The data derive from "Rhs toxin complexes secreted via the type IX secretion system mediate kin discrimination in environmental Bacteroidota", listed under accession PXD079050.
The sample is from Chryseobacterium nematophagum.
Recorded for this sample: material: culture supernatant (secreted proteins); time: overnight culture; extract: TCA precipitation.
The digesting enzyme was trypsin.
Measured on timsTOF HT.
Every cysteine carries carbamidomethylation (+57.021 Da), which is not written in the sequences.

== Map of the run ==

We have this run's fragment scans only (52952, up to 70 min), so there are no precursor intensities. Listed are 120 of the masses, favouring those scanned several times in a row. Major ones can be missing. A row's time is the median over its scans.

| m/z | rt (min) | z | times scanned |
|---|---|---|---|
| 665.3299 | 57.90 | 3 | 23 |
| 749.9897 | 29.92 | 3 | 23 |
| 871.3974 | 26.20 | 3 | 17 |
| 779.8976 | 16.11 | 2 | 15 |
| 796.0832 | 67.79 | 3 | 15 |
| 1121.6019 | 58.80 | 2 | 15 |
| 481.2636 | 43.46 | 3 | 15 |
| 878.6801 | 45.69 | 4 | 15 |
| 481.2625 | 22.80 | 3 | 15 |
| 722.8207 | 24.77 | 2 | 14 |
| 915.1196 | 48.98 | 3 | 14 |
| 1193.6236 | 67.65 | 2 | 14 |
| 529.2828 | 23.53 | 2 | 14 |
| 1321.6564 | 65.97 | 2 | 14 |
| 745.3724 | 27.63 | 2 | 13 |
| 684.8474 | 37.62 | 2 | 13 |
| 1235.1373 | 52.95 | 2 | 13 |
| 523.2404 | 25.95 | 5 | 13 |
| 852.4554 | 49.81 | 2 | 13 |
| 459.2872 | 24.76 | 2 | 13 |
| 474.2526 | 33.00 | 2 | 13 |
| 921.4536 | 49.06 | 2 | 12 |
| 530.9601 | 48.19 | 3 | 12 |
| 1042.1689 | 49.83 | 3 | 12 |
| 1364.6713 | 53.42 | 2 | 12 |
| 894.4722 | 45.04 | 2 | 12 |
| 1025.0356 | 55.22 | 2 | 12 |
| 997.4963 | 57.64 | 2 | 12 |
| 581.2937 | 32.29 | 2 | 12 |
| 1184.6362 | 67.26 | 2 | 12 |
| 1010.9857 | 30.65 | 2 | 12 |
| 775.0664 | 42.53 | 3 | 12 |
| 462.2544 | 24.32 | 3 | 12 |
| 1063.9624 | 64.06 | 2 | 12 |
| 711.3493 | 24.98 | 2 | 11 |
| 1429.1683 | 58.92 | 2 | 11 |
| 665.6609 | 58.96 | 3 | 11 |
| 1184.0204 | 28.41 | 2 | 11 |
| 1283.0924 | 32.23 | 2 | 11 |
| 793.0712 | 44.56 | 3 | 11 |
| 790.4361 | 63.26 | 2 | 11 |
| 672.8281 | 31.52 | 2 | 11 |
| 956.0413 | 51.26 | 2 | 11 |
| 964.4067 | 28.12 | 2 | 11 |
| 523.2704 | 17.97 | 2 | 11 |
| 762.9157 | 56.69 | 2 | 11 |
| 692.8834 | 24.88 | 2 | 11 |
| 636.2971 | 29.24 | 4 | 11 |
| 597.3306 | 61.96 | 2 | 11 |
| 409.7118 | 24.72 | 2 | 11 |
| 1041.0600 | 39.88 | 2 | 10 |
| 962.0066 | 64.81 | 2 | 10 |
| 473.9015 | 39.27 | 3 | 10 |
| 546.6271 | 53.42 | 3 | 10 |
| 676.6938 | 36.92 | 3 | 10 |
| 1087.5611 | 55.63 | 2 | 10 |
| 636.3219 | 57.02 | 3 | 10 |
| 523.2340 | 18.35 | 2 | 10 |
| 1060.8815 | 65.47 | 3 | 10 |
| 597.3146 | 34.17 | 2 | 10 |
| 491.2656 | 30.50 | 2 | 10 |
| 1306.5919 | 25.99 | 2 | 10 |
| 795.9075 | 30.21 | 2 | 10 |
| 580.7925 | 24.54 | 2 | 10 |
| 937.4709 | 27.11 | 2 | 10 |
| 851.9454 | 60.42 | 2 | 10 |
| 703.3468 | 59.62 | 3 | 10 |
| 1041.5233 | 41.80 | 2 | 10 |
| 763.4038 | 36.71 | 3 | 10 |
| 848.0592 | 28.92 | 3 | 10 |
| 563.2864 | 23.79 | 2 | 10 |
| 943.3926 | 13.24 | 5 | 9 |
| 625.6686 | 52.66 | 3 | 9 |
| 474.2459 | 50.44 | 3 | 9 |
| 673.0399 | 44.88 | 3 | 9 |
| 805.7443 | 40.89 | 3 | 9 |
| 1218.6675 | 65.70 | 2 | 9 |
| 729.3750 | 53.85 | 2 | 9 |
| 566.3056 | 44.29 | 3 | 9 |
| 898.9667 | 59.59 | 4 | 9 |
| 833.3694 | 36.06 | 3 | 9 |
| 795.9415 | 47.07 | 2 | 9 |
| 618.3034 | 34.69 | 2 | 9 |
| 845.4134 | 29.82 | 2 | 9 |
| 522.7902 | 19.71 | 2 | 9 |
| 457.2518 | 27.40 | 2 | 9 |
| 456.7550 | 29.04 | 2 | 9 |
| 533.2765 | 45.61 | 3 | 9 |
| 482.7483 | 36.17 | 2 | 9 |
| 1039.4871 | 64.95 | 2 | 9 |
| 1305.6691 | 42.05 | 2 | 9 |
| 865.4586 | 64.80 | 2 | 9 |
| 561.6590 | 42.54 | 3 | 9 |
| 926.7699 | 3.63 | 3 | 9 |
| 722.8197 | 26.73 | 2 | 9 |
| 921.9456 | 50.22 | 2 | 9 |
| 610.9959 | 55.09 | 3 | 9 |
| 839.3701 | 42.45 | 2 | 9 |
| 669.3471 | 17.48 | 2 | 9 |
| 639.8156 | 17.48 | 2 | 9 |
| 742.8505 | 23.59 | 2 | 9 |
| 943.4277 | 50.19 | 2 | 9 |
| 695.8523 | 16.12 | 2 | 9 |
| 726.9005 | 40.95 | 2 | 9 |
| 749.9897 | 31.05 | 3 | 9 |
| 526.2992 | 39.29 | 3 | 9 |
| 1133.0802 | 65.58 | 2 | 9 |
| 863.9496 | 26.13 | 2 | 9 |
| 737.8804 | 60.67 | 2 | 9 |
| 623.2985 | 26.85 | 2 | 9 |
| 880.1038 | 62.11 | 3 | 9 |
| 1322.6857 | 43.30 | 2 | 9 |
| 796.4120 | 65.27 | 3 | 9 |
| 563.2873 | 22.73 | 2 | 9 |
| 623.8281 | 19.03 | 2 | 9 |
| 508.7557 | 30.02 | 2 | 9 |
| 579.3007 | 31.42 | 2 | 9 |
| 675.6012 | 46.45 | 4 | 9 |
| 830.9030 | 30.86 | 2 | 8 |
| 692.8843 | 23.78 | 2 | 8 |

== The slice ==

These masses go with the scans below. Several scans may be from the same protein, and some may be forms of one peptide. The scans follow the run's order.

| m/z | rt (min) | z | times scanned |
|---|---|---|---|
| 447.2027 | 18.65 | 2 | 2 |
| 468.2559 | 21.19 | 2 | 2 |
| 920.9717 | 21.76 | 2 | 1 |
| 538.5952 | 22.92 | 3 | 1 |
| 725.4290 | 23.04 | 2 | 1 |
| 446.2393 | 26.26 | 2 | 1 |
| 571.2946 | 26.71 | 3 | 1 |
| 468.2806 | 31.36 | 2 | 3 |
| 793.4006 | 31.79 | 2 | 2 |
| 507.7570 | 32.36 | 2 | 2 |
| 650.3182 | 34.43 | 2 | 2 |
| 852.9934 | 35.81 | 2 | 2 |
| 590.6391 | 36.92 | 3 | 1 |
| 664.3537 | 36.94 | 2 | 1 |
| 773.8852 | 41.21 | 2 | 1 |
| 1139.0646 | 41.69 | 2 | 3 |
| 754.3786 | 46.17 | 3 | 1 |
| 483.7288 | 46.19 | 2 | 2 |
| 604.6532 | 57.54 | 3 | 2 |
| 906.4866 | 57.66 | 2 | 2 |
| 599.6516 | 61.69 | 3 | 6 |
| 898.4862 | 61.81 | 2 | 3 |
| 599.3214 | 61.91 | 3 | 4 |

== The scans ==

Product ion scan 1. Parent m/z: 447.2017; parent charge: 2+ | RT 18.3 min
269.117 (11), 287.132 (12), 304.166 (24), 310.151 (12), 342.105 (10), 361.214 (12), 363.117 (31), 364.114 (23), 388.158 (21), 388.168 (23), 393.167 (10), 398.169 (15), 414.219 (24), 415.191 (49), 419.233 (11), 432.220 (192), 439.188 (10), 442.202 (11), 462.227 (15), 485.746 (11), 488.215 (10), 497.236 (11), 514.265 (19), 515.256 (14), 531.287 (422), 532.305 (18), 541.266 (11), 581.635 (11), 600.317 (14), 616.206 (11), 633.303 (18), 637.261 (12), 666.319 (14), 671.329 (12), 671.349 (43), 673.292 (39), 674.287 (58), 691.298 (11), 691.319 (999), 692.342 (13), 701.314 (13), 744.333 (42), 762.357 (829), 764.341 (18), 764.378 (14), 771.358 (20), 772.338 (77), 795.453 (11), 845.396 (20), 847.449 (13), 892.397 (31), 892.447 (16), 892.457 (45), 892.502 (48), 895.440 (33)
Fragment annotation:
304.166: y(2) +ER
432.220: y(3) +Q
531.287: y(4) +V
691.319: y(5) +C
762.357: y(6) +A
363.117: b(3) +MAC
287.132: y(2)-NH3
415.191: y(3)-NH3
514.265: y(4)-NH3
674.287: y(5)-NH3
388.168: internal CVQ
Interpretation: MACVQER
Reliability: firm, 99%
From: Carbonic anhydrase (D1631_01990, A0A3M7LFR2)

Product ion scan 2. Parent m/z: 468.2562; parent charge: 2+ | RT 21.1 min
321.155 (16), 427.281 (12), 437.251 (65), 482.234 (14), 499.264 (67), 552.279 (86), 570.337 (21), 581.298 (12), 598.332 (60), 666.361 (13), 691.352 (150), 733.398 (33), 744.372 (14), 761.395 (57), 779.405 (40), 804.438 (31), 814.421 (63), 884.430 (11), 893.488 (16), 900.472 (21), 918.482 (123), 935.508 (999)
Fragment annotation:
437.251: y(3) +VYR
552.279: y(4) +D
499.264: b(4)
598.332: b(5) +V
761.395: b(6) +Y
321.155: y(2)-NH3
691.352: y(5)-NH3
804.438: y(6)-NH3
482.234: b(4)-NH3
744.372: b(6)-NH3
570.337: a(5)
733.398: a(6)
935.508: p
Interpretation: NIRDVYR
Reliability: firm, 99%
From: Carbonic anhydrase (D1631_01990, A0A3M7LFR2)

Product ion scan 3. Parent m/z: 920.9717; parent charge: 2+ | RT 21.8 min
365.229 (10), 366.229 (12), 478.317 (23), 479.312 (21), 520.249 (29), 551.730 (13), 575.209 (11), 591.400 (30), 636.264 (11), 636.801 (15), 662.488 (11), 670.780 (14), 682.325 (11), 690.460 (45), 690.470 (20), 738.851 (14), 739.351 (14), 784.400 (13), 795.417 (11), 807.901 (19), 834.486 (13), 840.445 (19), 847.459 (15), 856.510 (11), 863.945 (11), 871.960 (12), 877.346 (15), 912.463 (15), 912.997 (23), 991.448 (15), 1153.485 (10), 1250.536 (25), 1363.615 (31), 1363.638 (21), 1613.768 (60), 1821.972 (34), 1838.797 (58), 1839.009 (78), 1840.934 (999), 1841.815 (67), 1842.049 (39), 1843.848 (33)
Fragment annotation:
520.249: y(5)
991.448: y(9)
1250.536: y(11) +VC
1363.615: y(12) +I
682.325: y(12)(2+)
738.851: y(13)(2+) +I
1613.768: y(14) +H
365.229: b(3) +VKH
478.317: b(4) +I
591.400: b(5) +I
690.470: b(6) +V
912.463: p-NH3(2+)
1840.934: p
739.351: y(13)(2+)+i
Interpretation: VKHIIVCGHYNCGGVK
Reliability: good, 90%
From: Carbonic anhydrase (D1631_01990, A0A3M7LFR2)

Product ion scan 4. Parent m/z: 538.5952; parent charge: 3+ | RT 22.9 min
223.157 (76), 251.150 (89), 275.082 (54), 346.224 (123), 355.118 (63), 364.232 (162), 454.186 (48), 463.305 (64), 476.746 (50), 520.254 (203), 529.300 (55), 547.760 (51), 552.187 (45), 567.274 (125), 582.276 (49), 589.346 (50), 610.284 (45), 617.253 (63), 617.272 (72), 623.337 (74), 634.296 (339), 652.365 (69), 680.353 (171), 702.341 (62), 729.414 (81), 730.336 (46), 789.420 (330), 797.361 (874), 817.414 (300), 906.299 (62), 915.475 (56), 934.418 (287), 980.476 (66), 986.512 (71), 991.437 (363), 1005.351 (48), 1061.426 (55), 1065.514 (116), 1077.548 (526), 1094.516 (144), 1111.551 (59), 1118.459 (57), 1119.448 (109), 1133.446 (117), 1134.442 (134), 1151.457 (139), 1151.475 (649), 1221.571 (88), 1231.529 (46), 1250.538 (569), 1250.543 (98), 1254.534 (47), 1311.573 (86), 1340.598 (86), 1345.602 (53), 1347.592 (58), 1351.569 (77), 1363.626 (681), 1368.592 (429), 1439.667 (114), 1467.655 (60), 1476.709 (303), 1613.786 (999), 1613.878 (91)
Relative to scan 3, this peptide measures about 227.17 Da lighter. Shared peaks include scan 3's y(5), y(9), y(11) and y(12). Moved by the same mass: scan 3's b(4) to 251.150 (b(2) here), b(5) to 364.232 (b(3) here), b(6) to 463.305 (b(4) here).
Fragment annotation:
520.254: y(5)
634.296: y(6) +N
797.361: y(7) +Y
934.418: y(8) +H
991.437: y(9) +G
1151.475: y(10) +C
1250.538: y(11) +V
1363.626: y(12) +I
1476.709: y(13) +I
251.150: b(2) +HI
364.232: b(3) +I
463.305: b(4) +V
623.337: b(5) +C
680.353: b(6) +G
817.414: b(7) +H
980.476: b(8) +Y
1094.516: b(9) +N
547.760: b(9)(2+)
1254.534: b(10) +C
1311.573: b(11) +G
1368.592: b(12) +G
1467.655: b(13) +V
617.272: y(6)-NH3
1134.442: y(10)-NH3
617.253: y(11)-NH3(2+)
730.336: y(13)-NH3(2+)
346.224: b(3)-H2O
1351.569: b(12)-NH3
223.157: a(2)
789.420: a(7)
1340.598: a(12)
1439.667: a(13)
275.082: internal NC
355.118: internal CGH
454.186: internal VCGH
Interpretation: HIIVCGHYNCGGVK
Reliability: firm, 99%
From: Carbonic anhydrase (D1631_01990, A0A3M7LFR2)

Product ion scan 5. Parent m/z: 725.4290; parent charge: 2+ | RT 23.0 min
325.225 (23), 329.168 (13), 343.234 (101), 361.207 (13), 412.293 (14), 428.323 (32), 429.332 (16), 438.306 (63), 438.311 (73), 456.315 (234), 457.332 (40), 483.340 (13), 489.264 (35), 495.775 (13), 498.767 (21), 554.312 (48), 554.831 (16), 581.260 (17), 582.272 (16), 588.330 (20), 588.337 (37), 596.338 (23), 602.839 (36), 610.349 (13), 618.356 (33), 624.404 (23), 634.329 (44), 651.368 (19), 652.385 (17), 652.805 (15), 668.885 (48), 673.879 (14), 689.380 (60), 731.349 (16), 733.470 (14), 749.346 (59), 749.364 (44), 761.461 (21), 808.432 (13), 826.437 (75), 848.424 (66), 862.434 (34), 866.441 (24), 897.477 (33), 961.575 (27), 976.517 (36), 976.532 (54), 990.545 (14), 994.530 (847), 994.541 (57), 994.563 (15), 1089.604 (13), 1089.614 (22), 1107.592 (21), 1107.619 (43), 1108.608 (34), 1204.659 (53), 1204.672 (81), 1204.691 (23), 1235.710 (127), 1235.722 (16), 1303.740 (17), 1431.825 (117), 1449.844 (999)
Fragment annotation: -
Interpretation: unknown

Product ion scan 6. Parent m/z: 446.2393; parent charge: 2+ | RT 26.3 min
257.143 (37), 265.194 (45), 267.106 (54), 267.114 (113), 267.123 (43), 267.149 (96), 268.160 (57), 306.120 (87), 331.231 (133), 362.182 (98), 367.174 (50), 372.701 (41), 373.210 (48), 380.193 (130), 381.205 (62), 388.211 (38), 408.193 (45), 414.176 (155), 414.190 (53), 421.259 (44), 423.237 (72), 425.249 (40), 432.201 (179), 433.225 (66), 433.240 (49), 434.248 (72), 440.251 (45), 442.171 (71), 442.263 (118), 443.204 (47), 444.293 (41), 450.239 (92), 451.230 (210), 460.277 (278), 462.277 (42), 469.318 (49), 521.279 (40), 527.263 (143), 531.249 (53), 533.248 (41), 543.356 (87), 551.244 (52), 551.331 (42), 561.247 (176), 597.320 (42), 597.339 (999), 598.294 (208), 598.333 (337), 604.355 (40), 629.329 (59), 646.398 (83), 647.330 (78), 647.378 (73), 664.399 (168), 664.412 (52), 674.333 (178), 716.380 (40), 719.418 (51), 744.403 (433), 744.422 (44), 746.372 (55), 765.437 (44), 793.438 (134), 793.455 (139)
Fragment annotation:
331.231: y(3) +LAK
460.277: y(4) +E
597.339: y(5) +H
744.403: y(6) +F
372.701: y(6)(2+)
432.201: b(3) +FFH
561.247: b(4) +E
674.333: b(5) +L
442.263: y(4)-H2O
414.190: b(3)-H2O
267.149: a(2)
533.248: a(4)
362.182: internal HEL-H2O
380.193: internal HEL
414.176: internal FHE
451.230: internal HELA
527.263: internal FHEL
Interpretation: FFHELAK
Reliability: good, 95%
From: Carbonic anhydrase (D1631_01990, A0A3M7LFR2)

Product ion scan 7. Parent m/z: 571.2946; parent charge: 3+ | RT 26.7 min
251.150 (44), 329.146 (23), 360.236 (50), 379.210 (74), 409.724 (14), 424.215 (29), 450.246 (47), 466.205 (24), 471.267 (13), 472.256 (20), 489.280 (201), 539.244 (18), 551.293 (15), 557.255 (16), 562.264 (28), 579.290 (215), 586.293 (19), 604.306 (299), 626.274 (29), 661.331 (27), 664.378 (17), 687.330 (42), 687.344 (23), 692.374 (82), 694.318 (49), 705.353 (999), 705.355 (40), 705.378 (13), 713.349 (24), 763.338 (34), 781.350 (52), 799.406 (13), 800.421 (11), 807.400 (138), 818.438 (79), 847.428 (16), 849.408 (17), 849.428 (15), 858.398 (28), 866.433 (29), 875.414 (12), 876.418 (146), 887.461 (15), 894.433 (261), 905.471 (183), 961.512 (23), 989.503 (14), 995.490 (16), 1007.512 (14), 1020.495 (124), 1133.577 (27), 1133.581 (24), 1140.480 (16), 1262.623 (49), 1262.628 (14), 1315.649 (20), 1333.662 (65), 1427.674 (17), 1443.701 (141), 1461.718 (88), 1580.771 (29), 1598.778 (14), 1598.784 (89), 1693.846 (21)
Fragment annotation:
360.236: y(3) +GKR
489.280: y(4) +E
604.306: y(5) +D
705.353: y(6) +T
818.438: y(7) +I
409.724: y(7)(2+)
905.471: y(8) +S
1020.495: y(9) +D
1133.581: y(10) +L
1262.623: y(11) +E
1333.662: y(12) +A
1461.718: y(13) +Q
1598.778: y(14) +H
251.150: b(2) +LH
379.210: b(3) +Q
450.246: b(4) +A
579.290: b(5) +E
692.374: b(6) +L
807.400: b(7) +D
894.433: b(8) +S
1007.512: b(9) +I
471.267: y(4)-H2O
472.256: y(4)-NH3
586.293: y(5)-H2O
687.344: y(6)-H2O
800.421: y(7)-H2O
887.461: y(8)-H2O
1315.649: y(12)-H2O
1443.701: y(13)-H2O
1580.771: y(14)-H2O
562.264: b(5)-NH3
876.418: b(8)-H2O
989.503: b(9)-H2O
551.293: a(5)
664.378: a(6)
866.433: a(8)
329.146: internal QAE
466.205: internal HQAE
Interpretation: LHQAELDSITDEGKR
Reliability: firm, 99%
From: Carbonic anhydrase (D1631_01990, A0A3M7LFR2)

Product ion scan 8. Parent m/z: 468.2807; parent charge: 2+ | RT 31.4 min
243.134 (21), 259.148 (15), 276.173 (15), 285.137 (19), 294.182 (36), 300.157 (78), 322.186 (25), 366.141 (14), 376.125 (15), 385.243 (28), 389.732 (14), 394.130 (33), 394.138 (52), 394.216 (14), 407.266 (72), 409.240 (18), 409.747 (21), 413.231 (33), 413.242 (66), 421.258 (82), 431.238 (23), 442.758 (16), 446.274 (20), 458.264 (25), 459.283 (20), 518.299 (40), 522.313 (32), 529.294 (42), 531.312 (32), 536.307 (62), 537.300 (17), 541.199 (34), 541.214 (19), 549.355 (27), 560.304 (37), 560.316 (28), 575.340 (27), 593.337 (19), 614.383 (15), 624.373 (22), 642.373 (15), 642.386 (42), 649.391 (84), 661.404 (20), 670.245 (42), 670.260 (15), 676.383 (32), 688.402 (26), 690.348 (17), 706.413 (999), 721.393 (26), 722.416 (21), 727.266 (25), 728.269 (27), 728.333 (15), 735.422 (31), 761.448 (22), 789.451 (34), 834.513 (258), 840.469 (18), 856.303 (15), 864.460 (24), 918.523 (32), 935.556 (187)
Fragment annotation:
294.182: y(2) +FK
407.266: y(3) +L
536.307: y(4) +E
649.391: y(5) +I
706.413: y(6) +G
834.513: y(7) +K
529.294: b(5)
642.386: b(6) +L
789.451: b(7) +F
276.173: y(2)-H2O
518.299: y(4)-H2O
688.402: y(6)-H2O
409.240: y(7)-NH3(2+)
624.373: b(6)-H2O
935.556: p
243.134: internal IE
300.157: internal GIE
413.242: internal GIEL
Interpretation: TKGIELFK
Reliability: firm, 99%
From: Tetratricopeptide repeat protein (D1632_02205, A0A3M7LGY9)

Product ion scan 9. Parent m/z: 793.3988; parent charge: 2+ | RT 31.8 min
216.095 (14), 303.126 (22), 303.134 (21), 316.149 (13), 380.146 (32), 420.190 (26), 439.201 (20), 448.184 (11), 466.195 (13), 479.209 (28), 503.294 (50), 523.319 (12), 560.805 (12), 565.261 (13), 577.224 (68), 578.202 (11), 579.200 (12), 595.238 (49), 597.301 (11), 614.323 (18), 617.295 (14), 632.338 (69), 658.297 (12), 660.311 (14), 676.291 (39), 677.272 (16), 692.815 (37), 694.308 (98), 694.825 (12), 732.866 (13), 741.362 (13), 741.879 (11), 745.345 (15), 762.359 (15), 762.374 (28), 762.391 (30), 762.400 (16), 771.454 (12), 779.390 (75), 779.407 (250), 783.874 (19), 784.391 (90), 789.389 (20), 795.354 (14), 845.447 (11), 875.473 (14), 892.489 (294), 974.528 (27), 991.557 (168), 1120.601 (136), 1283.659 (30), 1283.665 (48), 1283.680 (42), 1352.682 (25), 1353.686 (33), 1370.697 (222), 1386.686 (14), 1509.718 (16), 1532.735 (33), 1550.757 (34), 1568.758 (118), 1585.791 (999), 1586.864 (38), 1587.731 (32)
Fragment annotation:
503.294: y(4)
632.338: y(5) +E
779.407: y(6) +F
892.489: y(7) +I
991.557: y(8) +V
1120.601: y(9) +E
560.805: y(9)(2+)
1283.665: y(10) +Y
1370.697: y(11) +S
303.126: b(3) +SQS
466.195: b(4) +Y
595.238: b(5) +E
694.308: b(6) +V
614.323: y(5)-H2O
762.374: y(6)-NH3
875.473: y(7)-NH3
974.528: y(8)-NH3
1352.682: y(11)-H2O
741.362: y(12)-NH3(2+)
448.184: b(4)-H2O
577.224: b(5)-H2O
676.291: b(6)-H2O
677.272: b(6)-NH3
784.391: p-H2O(2+)
1585.791: p
380.146: internal SYE
1353.686: y(11)-H2O+i
Interpretation: SQSYEVIFENNKK
Reliability: firm, 99%
From: Carbonic anhydrase (D1631_01990, A0A3M7LFR2)

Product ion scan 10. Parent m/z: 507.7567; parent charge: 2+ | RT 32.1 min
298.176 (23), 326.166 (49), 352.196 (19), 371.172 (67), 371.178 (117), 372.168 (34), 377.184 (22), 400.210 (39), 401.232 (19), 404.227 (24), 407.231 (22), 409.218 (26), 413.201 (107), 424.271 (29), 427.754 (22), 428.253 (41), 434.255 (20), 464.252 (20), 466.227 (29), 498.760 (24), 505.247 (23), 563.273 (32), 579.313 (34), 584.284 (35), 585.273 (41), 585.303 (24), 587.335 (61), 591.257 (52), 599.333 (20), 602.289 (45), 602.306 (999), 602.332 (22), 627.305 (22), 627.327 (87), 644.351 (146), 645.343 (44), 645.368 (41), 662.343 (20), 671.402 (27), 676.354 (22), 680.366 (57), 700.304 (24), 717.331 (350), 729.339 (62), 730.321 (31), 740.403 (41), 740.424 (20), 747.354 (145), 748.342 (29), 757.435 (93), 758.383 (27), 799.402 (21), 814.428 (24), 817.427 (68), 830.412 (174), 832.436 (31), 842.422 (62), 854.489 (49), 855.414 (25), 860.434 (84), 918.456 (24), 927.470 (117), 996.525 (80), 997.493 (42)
Fragment annotation:
505.247: y(4)
602.306: y(5) +P
717.331: y(6) +D
830.412: y(7) +I
927.470: y(8) +P
298.176: b(3) +SPI
413.201: b(4) +D
400.210: y(3)-H2O
585.273: y(5)-NH3
700.304: y(6)-NH3
371.172: internal PSW
Interpretation: SPIDPSWGR
Reliability: firm, 99%
From: Tetratricopeptide repeat protein (D1632_02205, A0A3M7LGY9)

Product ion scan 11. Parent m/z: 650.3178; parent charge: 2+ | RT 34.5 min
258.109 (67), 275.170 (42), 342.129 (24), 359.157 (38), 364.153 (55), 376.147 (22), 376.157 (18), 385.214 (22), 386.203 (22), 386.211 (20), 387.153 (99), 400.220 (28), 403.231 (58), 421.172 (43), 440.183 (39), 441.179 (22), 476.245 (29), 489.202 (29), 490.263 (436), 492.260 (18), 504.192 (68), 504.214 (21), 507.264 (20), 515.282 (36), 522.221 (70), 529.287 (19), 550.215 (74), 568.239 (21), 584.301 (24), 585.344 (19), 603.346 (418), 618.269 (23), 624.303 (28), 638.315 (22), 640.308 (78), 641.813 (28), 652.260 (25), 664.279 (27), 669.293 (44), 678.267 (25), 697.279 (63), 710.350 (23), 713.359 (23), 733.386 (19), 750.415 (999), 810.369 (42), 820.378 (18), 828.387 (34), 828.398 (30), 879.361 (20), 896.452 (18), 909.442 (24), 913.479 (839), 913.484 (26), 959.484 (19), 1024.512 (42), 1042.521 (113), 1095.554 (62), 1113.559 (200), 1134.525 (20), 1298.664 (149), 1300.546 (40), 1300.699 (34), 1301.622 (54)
Fragment annotation:
275.170: y(3) +AGK
403.231: y(4) +Q
490.263: y(5) +S
603.346: y(6) +L
750.415: y(7) +F
913.479: y(8) +Y
1042.521: y(9) +E
1113.559: y(10) +A
258.109: b(3) +GEA
387.153: b(4) +E
550.215: b(5) +Y
697.279: b(6) +F
810.369: b(7) +L
386.203: y(4)-NH3
733.386: y(7)-NH3
896.452: y(8)-NH3
1024.512: y(9)-H2O
1095.554: y(10)-H2O
359.157: a(4)
522.221: a(5)
669.293: a(6)
364.153: internal AEY
400.220: internal LSQA
440.183: internal EYF
Interpretation: GEAEYFLSQAGK
Reliability: tentative, 50%
Alternatives: GEAEYFISQAGK [tentative, 50%]
The I/L forms fit the peaks equally well.
From: Tetratricopeptide repeat protein (D1632_02205, A0A3M7LGY9)

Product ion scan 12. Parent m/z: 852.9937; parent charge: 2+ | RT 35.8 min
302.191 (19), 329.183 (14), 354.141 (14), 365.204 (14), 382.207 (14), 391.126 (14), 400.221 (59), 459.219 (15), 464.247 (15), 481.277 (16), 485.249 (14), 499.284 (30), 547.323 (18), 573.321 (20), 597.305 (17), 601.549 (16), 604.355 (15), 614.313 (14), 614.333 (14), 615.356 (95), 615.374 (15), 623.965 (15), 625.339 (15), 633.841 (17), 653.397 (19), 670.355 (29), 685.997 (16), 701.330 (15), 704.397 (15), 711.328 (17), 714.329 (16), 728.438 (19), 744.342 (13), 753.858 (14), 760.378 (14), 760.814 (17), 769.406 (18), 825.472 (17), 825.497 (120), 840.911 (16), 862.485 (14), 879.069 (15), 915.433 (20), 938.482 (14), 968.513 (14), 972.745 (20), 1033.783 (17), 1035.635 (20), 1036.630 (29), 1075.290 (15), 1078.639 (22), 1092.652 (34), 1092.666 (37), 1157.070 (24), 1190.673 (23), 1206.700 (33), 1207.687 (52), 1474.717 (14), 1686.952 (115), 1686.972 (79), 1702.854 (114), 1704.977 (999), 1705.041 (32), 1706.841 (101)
Fragment annotation:
615.356: y(5)
728.438: y(6) +L
825.497: y(7) +P
1035.635: y(9) +PI
1092.652: y(10) +G
1206.700: y(11) +N
653.397: y(12)(2+) +V
400.221: b(5)
499.284: b(6) +V
670.355: b(8) +NG
382.207: b(5)-H2O
481.277: b(6)-H2O
862.485: b(10)-H2O
1704.977: p
Interpretation: ATGAVVNGPIPLPTNKR
Reliability: good, 90%
From: Small ribosomal subunit protein uS10 (rpsJ, A0A3M7LGA0)

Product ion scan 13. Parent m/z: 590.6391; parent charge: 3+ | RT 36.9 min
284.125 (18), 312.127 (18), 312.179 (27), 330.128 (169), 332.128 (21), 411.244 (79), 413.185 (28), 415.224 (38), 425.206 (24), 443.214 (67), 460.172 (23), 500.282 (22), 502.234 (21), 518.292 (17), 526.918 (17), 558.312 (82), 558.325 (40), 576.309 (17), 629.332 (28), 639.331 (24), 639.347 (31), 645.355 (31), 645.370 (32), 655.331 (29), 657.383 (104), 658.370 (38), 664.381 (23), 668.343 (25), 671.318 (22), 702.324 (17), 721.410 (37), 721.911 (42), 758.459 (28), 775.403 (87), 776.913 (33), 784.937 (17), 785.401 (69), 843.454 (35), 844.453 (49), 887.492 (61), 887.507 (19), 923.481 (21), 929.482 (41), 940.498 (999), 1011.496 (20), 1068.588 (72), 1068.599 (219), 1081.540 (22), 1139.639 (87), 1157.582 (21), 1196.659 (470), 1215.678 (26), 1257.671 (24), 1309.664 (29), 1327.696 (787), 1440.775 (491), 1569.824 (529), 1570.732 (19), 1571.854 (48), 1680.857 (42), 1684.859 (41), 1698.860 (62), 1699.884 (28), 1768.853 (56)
Fragment annotation:
312.179: y(2) +HR
411.244: y(3) +V
558.312: y(4) +F
657.383: y(5) +V
843.454: y(7) +GE
940.498: y(8) +P
1068.599: y(9) +K
1139.639: y(10) +A
1196.659: y(11) +G
1327.696: y(12) +M
1440.775: y(13) +L
1569.824: y(14) +E
785.401: y(14)(2+)
1698.860: y(15) +E
330.128: b(3) +AEE
443.214: b(4) +L
702.324: b(7) +MGA
923.481: y(8)-NH3
1309.664: y(12)-H2O
776.913: y(14)-NH3(2+)
1680.857: y(15)-H2O
425.206: b(4)-H2O
671.318: b(13)-H2O(2+)
284.125: internal PGE
629.332: internal PGEVFV
Interpretation: AEELMGAKPGEVFVHR
Reliability: firm, 99%
From: Carbonic anhydrase (D1631_01990, A0A3M7LFR2)

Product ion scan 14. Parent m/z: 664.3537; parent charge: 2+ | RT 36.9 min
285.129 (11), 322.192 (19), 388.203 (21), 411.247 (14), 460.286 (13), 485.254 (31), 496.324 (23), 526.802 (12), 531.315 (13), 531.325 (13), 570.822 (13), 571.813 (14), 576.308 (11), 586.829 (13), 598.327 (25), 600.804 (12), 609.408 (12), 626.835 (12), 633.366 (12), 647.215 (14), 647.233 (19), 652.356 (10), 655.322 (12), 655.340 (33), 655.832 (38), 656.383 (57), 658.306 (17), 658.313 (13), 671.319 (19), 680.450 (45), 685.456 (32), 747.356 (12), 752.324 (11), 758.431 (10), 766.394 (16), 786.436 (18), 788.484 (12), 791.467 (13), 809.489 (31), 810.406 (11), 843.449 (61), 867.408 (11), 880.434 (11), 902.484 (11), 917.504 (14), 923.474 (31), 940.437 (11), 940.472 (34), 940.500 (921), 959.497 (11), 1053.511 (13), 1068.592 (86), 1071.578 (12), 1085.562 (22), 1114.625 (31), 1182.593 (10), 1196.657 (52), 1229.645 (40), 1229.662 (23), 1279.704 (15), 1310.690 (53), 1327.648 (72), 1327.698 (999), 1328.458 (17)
Against scan 13, the neutral mass is about 442.20 Da lighter. The peaks in common include scan 13's y(3), y(7), y(8), y(9) and y(11).
Fragment annotation:
411.247: y(3) +VHR
786.436: y(6) +EVF
843.449: y(7) +G
940.500: y(8) +P
1068.592: y(9) +K
1196.657: y(11) +GA
388.203: b(4)
485.254: b(5) +P
671.319: b(7) +GE
923.474: y(8)-NH3
655.340: p-H2O(2+)
655.832: p-NH3(2+)
1327.698: p
Interpretation: MGAKPGEVFVHR
Reliability: firm, 99%
From: Carbonic anhydrase (D1631_01990, A0A3M7LFR2)

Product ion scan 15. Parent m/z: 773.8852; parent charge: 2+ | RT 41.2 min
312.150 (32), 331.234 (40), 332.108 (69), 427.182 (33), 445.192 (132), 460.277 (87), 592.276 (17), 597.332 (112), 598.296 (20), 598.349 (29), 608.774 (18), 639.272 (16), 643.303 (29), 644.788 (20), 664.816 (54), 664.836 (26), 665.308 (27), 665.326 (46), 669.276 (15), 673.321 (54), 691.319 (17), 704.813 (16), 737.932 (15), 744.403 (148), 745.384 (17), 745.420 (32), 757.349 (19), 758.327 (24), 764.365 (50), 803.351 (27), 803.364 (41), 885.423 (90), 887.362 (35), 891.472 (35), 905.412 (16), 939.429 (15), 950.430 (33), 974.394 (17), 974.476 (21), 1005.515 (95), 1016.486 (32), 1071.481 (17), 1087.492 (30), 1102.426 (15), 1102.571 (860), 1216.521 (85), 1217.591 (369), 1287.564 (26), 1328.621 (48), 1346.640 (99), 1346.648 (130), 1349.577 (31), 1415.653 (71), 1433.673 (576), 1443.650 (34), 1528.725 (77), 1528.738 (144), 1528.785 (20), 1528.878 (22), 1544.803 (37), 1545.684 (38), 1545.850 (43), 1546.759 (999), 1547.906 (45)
Against scan 6, the neutral mass is about 655.29 Da heavier. Recurring here: that scan's y(3), y(4), y(5) and y(6). Shifted by that mass: scan 6's b(3) to 1087.492 (b(9) here), b(4) to 1216.521 (b(10) here).
Fragment annotation:
331.234: y(3) +LAK
460.277: y(4) +E
597.332: y(5) +H
744.403: y(6) +F
891.472: y(7) +F
1005.515: y(8) +N
1102.571: y(9) +P
1217.591: y(10) +D
1346.640: y(11) +E
1433.673: y(12) +S
445.192: b(4)
803.351: b(7) +PNF
950.430: b(8) +F
1087.492: b(9) +H
1216.521: b(10) +E
608.774: b(10)(2+)
665.308: b(11)(2+) +L
1328.621: y(11)-H2O
664.816: y(11)-H2O(2+)
1415.653: y(12)-H2O
312.150: b(3)-H2O
427.182: b(4)-H2O
639.272: b(6)-NH3
1546.759: p
332.108: internal SED
643.303: internal PNFFH
Interpretation: ISEDPNFFHELAK
Reliability: firm, 99%
From: Carbonic anhydrase (D1631_01990, A0A3M7LFR2)

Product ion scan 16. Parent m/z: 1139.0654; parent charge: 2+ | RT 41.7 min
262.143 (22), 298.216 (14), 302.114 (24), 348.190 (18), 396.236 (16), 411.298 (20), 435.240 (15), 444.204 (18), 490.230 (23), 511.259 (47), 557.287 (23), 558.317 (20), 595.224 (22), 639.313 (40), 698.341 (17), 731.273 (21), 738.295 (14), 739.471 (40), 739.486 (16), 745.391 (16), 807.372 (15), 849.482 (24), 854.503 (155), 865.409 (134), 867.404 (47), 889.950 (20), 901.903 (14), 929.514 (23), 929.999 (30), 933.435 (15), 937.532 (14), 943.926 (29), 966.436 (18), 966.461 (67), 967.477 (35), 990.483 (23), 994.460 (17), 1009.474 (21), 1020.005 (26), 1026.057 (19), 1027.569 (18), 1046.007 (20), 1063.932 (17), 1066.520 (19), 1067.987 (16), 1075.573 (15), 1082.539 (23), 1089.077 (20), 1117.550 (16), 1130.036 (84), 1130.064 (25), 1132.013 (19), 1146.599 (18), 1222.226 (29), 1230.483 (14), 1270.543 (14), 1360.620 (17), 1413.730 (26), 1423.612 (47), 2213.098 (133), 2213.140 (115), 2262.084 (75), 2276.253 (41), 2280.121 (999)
Fragment annotation:
348.190: y(4)
511.259: y(5) +Y
639.313: y(6) +Q
865.409: y(8) +PE
966.461: y(9) +T
1423.612: y(12) +M(ox)YF
298.216: b(3) +IAL
411.298: b(4) +I
739.471: b(7) +KAE
854.503: b(8) +D
1146.599: b(10)-H2O
698.341: b(12)-NH3(2+)
1130.064: p-H2O(2+)
Interpretation: IALIKAEDM(ox)YFTPEQYGGSK
Reliability: good, 90%
From: Tetratricopeptide repeat protein (D1632_02205, A0A3M7LGY9)

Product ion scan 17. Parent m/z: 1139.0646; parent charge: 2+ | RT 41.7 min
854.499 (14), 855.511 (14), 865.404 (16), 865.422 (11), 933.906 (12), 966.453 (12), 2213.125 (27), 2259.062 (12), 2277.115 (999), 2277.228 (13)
The same precursor as scan 16 and at about the same time. Shared peaks include that scan's b(8), y(8) and y(9).
Fragment annotation:
865.404: y(8)
966.453: y(9) +T
933.906: y(16)(2+)
854.499: b(8)
2277.115: p
Interpretation: IALIKAEDM(ox)YFTPEQYGGSK
Reliability: tentative, 60%
From: Tetratricopeptide repeat protein (D1632_02205, A0A3M7LGY9), if the peptide is right

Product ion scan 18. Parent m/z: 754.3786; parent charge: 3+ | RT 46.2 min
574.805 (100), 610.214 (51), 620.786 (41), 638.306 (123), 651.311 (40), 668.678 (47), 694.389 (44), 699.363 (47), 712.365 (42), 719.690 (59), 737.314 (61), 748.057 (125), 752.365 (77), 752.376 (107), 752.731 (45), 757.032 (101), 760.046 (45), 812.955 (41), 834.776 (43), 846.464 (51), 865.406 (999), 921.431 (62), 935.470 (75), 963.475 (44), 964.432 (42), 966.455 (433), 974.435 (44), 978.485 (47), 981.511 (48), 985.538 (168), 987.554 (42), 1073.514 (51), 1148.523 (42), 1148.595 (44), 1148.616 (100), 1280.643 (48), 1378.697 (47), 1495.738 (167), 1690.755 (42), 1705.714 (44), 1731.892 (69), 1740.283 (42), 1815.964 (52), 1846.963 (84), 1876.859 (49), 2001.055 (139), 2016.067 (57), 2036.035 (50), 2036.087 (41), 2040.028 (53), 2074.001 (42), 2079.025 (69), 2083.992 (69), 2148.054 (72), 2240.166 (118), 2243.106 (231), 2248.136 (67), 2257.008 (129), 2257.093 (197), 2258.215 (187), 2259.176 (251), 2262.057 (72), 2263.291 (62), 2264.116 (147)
Fragment annotation:
865.406: y(8)
966.455: y(9) +T
985.538: b(9)
1148.595: b(10) +Y
574.805: b(10)(2+)
1705.714: y(15)-NH3
1378.697: b(12)-H2O
Interpretation: IALIKAEDMYFTPEQYGGSK
Reliability: good, 90%
From: Tetratricopeptide repeat protein (D1632_02205, A0A3M7LGY9)

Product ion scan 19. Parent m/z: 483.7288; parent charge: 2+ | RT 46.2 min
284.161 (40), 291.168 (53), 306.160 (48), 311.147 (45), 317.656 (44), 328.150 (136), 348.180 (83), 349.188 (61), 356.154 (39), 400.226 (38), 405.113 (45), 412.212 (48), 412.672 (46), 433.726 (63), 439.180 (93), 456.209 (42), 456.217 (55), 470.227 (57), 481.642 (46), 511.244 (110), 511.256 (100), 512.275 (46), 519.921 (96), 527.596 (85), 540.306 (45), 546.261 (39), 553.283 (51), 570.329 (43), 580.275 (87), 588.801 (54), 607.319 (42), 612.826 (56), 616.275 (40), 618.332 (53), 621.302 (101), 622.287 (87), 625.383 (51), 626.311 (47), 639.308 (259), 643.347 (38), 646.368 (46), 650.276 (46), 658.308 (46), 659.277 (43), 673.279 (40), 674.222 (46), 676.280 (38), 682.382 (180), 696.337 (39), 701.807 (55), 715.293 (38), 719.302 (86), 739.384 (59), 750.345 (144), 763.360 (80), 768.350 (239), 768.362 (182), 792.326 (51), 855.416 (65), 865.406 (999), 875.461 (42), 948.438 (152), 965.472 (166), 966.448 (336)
Relative to scan 16, the neutral mass is about 1310.67 Da lighter. Recurring here: scan 16's y(5), y(6) and y(8).
Fragment annotation:
291.168: y(3) +GSK
511.256: y(5) +YG
639.308: y(6) +Q
768.350: y(7) +E
865.406: y(8) +P
328.150: b(3) +TPE
456.209: b(4) +Q
621.302: y(6)-H2O
622.287: y(6)-NH3
750.345: y(7)-H2O
439.180: b(4)-NH3
966.448: p
Interpretation: TPEQYGGSK
Reliability: firm, 99%
From: Tetratricopeptide repeat protein (D1632_02205, A0A3M7LGY9)

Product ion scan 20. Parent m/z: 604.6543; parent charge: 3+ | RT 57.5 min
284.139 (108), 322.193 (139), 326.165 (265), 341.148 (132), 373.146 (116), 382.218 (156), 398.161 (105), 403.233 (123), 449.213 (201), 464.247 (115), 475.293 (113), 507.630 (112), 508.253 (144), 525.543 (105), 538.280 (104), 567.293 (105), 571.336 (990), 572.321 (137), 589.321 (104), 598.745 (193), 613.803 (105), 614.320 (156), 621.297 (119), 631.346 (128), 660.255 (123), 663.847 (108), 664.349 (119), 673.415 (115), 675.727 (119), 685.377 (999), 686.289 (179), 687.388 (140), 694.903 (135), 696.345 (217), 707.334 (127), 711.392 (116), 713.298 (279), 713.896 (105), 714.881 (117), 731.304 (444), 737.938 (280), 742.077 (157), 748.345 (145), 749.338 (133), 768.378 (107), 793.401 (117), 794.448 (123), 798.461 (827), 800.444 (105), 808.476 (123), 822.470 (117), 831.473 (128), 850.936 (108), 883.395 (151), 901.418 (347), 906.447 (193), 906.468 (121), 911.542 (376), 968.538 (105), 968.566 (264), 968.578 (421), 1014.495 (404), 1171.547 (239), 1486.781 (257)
Fragment annotation:
571.336: y(4)
685.377: y(5) +N
798.461: y(6) +L
911.542: y(7) +L
968.566: y(8) +G
711.392: y(12)(2+)
731.304: b(7)
901.418: b(9) +LG
1014.495: b(10) +L
713.298: b(7)-H2O
883.395: b(9)-H2O
284.139: internal PW
341.148: internal PQD
Interpretation: AAM(ox)TPQDLGLLNPWLR
Reliability: good, 90%
From: Carbonic anhydrase (D1631_01990, A0A3M7LFR2)

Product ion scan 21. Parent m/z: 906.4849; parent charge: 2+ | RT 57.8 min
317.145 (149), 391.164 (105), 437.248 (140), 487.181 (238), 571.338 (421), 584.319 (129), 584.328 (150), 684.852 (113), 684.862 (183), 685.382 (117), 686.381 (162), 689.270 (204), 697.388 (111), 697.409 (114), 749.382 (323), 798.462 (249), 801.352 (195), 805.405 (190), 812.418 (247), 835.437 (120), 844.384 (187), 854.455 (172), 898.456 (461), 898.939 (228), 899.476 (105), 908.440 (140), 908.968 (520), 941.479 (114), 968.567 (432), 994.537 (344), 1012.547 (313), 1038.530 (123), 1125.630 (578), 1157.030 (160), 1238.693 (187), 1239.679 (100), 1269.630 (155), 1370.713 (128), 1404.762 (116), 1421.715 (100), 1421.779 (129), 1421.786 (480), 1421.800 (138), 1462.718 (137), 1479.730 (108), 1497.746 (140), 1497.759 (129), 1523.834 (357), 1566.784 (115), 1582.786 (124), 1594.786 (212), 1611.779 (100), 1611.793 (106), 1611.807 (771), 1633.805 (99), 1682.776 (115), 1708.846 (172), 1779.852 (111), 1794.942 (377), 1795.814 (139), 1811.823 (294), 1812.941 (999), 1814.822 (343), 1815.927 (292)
The same neutral mass as scan 20, in a different charge state and at about the same time. Shared peaks include scan 20's y(4), y(5), y(6) and y(8).
Fragment annotation:
571.338: y(4)
685.382: y(5) +N
798.462: y(6) +L
968.567: y(8) +GL
1421.786: y(12)
835.437: y(14)(2+) +M(ox)T
391.164: b(4)
844.384: b(8)
1404.762: y(12)-NH3
Interpretation: AAM(ox)TPQDLGLLNPWLR
Reliability: good, 90%
From: Carbonic anhydrase (D1631_01990, A0A3M7LFR2)

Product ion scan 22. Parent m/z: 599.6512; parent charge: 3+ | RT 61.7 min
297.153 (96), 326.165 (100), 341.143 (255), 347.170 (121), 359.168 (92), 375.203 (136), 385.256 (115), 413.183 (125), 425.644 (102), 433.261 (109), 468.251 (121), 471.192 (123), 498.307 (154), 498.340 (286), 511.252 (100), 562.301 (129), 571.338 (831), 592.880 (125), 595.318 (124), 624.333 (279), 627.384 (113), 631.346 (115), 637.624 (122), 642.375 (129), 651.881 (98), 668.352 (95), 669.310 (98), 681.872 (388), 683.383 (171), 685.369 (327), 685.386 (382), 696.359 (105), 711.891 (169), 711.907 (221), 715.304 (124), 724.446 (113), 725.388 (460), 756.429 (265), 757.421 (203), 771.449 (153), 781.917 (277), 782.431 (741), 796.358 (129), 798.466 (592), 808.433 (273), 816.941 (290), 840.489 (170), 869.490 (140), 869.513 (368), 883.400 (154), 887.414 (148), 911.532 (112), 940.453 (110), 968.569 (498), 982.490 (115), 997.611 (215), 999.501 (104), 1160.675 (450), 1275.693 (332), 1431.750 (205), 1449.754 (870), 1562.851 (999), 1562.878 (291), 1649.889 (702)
Relative to scan 20, the neutral mass is about 15.01 Da lighter. Recurring here: that scan's y(4), y(5), y(6), y(7) and y(8). Shifted by that mass: scan 20's b(10) to 999.501.
Fragment annotation:
571.338: y(4)
685.386: y(5) +N
798.466: y(6) +L
911.532: y(7) +L
968.569: y(8) +G
711.891: y(12)(2+)
999.501: b(10)
668.352: y(5)-NH3
Interpretation: AAMTPQ(deam)DLGLLNPWLR
Reliability: fair, 70%
Alternatives: AAMTPQDLGLLNPWLR isolated at M+1 [speculative, 5%]
A deamidated peptide is hard to tell from a heavier isotope of the unmodified one.
From: Carbonic anhydrase (D1631_01990, A0A3M7LFR2), if the peptide is right

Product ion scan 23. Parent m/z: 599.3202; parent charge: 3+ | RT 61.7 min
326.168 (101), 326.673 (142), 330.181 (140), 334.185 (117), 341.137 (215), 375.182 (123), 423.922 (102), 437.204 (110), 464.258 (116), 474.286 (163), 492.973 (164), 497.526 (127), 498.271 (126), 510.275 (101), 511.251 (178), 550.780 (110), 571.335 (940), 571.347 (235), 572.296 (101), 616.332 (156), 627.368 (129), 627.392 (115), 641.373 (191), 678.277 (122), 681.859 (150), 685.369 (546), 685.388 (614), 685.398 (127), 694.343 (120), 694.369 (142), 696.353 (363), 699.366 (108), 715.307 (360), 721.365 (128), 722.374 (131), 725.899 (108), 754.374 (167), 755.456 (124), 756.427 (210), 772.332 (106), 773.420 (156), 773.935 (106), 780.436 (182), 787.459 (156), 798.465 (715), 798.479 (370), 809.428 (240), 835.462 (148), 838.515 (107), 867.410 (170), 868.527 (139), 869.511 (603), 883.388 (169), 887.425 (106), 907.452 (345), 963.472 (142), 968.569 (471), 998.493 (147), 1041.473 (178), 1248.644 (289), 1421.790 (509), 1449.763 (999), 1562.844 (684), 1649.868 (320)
Relative to scan 20, the neutral mass is about 16.00 Da lighter. Shared peaks include that scan's y(4), y(5), y(6) and y(8). Shifted by that mass: scan 20's b(7) to 715.307, b(10) to 998.493.
Fragment annotation:
474.286: y(3) +WLR
571.335: y(4) +P
685.369: y(5) +N
798.465: y(6) +L
968.569: y(8) +GL
1421.790: y(12)
715.307: b(7)
998.493: b(10) +LGL
867.410: b(9)-H2O
511.251: internal PQDLG
Interpretation: AAMTPQDLGLLNPWLR
Reliability: good, 90%
From: Carbonic anhydrase (D1631_01990, A0A3M7LFR2)

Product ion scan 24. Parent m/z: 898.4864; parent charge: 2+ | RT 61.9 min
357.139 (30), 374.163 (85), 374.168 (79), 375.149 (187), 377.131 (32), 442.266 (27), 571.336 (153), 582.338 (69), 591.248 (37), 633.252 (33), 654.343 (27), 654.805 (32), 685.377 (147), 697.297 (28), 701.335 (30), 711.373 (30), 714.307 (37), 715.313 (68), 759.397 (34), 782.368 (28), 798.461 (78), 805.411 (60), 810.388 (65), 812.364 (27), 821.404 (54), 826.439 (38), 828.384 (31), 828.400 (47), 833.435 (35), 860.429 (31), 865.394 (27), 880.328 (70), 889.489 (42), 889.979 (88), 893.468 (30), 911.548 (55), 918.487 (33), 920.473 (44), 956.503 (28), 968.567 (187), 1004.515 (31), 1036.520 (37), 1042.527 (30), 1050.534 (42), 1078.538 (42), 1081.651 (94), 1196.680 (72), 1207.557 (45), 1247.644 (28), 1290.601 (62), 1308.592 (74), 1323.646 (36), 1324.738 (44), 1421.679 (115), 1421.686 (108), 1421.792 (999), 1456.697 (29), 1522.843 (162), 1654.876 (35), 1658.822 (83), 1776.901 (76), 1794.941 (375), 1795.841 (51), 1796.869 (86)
Same neutral mass as scan 23, at another charge and at about the same time. The peaks in common include scan 23's b(7), y(4), y(5), y(6), y(8) and y(12).
Fragment annotation:
571.336: y(4)
685.377: y(5) +N
798.461: y(6) +L
911.548: y(7) +L
968.567: y(8) +G
1081.651: y(9) +L
1196.680: y(10) +D
1324.738: y(11) +Q
1421.792: y(12) +P
1522.843: y(13) +T
715.313: b(7)
828.400: b(8) +L
697.297: b(7)-H2O
810.388: b(8)-H2O
889.979: p-NH3(2+)
Interpretation: AAMTPQDLGLLNPWLR
Reliability: firm, 99%
From: Carbonic anhydrase (D1631_01990, A0A3M7LFR2)

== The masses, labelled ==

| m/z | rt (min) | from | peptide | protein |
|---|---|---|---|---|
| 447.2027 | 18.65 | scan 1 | MACVQER | Carbonic anhydrase (A0A3M7LFR2) |
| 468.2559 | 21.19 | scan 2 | NIRDVYR | Carbonic anhydrase (A0A3M7LFR2) |
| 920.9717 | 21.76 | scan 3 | VKHIIVCGHYNCGGVK | Carbonic anhydrase (A0A3M7LFR2) |
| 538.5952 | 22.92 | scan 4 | HIIVCGHYNCGGVK | Carbonic anhydrase (A0A3M7LFR2) |
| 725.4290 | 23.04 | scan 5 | unknown | - |
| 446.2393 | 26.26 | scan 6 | FFHELAK | Carbonic anhydrase (A0A3M7LFR2) |
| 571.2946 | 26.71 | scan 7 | LHQAELDSITDEGKR | Carbonic anhydrase (A0A3M7LFR2) |
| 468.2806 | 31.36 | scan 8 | TKGIELFK | Tetratricopeptide repeat protein (A0A3M7LGY9) |
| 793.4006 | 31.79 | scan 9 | SQSYEVIFENNKK | Carbonic anhydrase (A0A3M7LFR2) |
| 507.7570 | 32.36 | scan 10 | SPIDPSWGR | Tetratricopeptide repeat protein (A0A3M7LGY9) |
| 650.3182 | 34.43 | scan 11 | GEAEYFLSQAGK (I or L uncertain) | Tetratricopeptide repeat protein (A0A3M7LGY9) |
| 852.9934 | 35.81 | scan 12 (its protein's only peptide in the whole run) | ATGAVVNGPIPLPTNKR | rpsJ (rests on one peptide) |
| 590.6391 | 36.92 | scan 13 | AEELMGAKPGEVFVHR | Carbonic anhydrase (A0A3M7LFR2) |
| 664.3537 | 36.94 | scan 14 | MGAKPGEVFVHR | Carbonic anhydrase (A0A3M7LFR2) |
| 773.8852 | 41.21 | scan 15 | ISEDPNFFHELAK | Carbonic anhydrase (A0A3M7LFR2) |
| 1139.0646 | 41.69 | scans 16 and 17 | IALIKAEDM(ox)YFTPEQYGGSK | Tetratricopeptide repeat protein (A0A3M7LGY9) |
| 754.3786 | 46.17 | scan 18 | IALIKAEDMYFTPEQYGGSK | Tetratricopeptide repeat protein (A0A3M7LGY9) |
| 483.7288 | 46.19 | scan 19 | TPEQYGGSK | Tetratricopeptide repeat protein (A0A3M7LGY9) |
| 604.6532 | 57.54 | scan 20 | AAM(ox)TPQDLGLLNPWLR | Carbonic anhydrase (A0A3M7LFR2) |
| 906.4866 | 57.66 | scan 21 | AAM(ox)TPQDLGLLNPWLR | Carbonic anhydrase (A0A3M7LFR2) |
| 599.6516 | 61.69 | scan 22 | AAMTPQ(deam)DLGLLNPWLR (uncertain) | Carbonic anhydrase (A0A3M7LFR2), if the peptide is right |
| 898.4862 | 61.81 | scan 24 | AAMTPQDLGLLNPWLR | Carbonic anhydrase (A0A3M7LFR2) |
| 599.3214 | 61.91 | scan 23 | AAMTPQDLGLLNPWLR | Carbonic anhydrase (A0A3M7LFR2) |

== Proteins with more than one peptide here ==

- Scans 1, 2, 3, 4, 6, 7, 9, 13, 14, 15, 20, 21, 23 and 24: 11 peptides of Carbonic anhydrase (D1631_01990, A0A3M7LFR2). These scans cover residues 2-14, 20-32, 50-65, 91-144 and 163-169 of its 222 residues. Scan 22 may belong here too.
- Scans 8, 10, 11, 16, 18 and 19: 5 peptides of Tetratricopeptide repeat protein (D1632_02205, A0A3M7LGY9). These scans cover residues 156-183 and 196-216 of its 216 residues. Scan 17 may belong here too.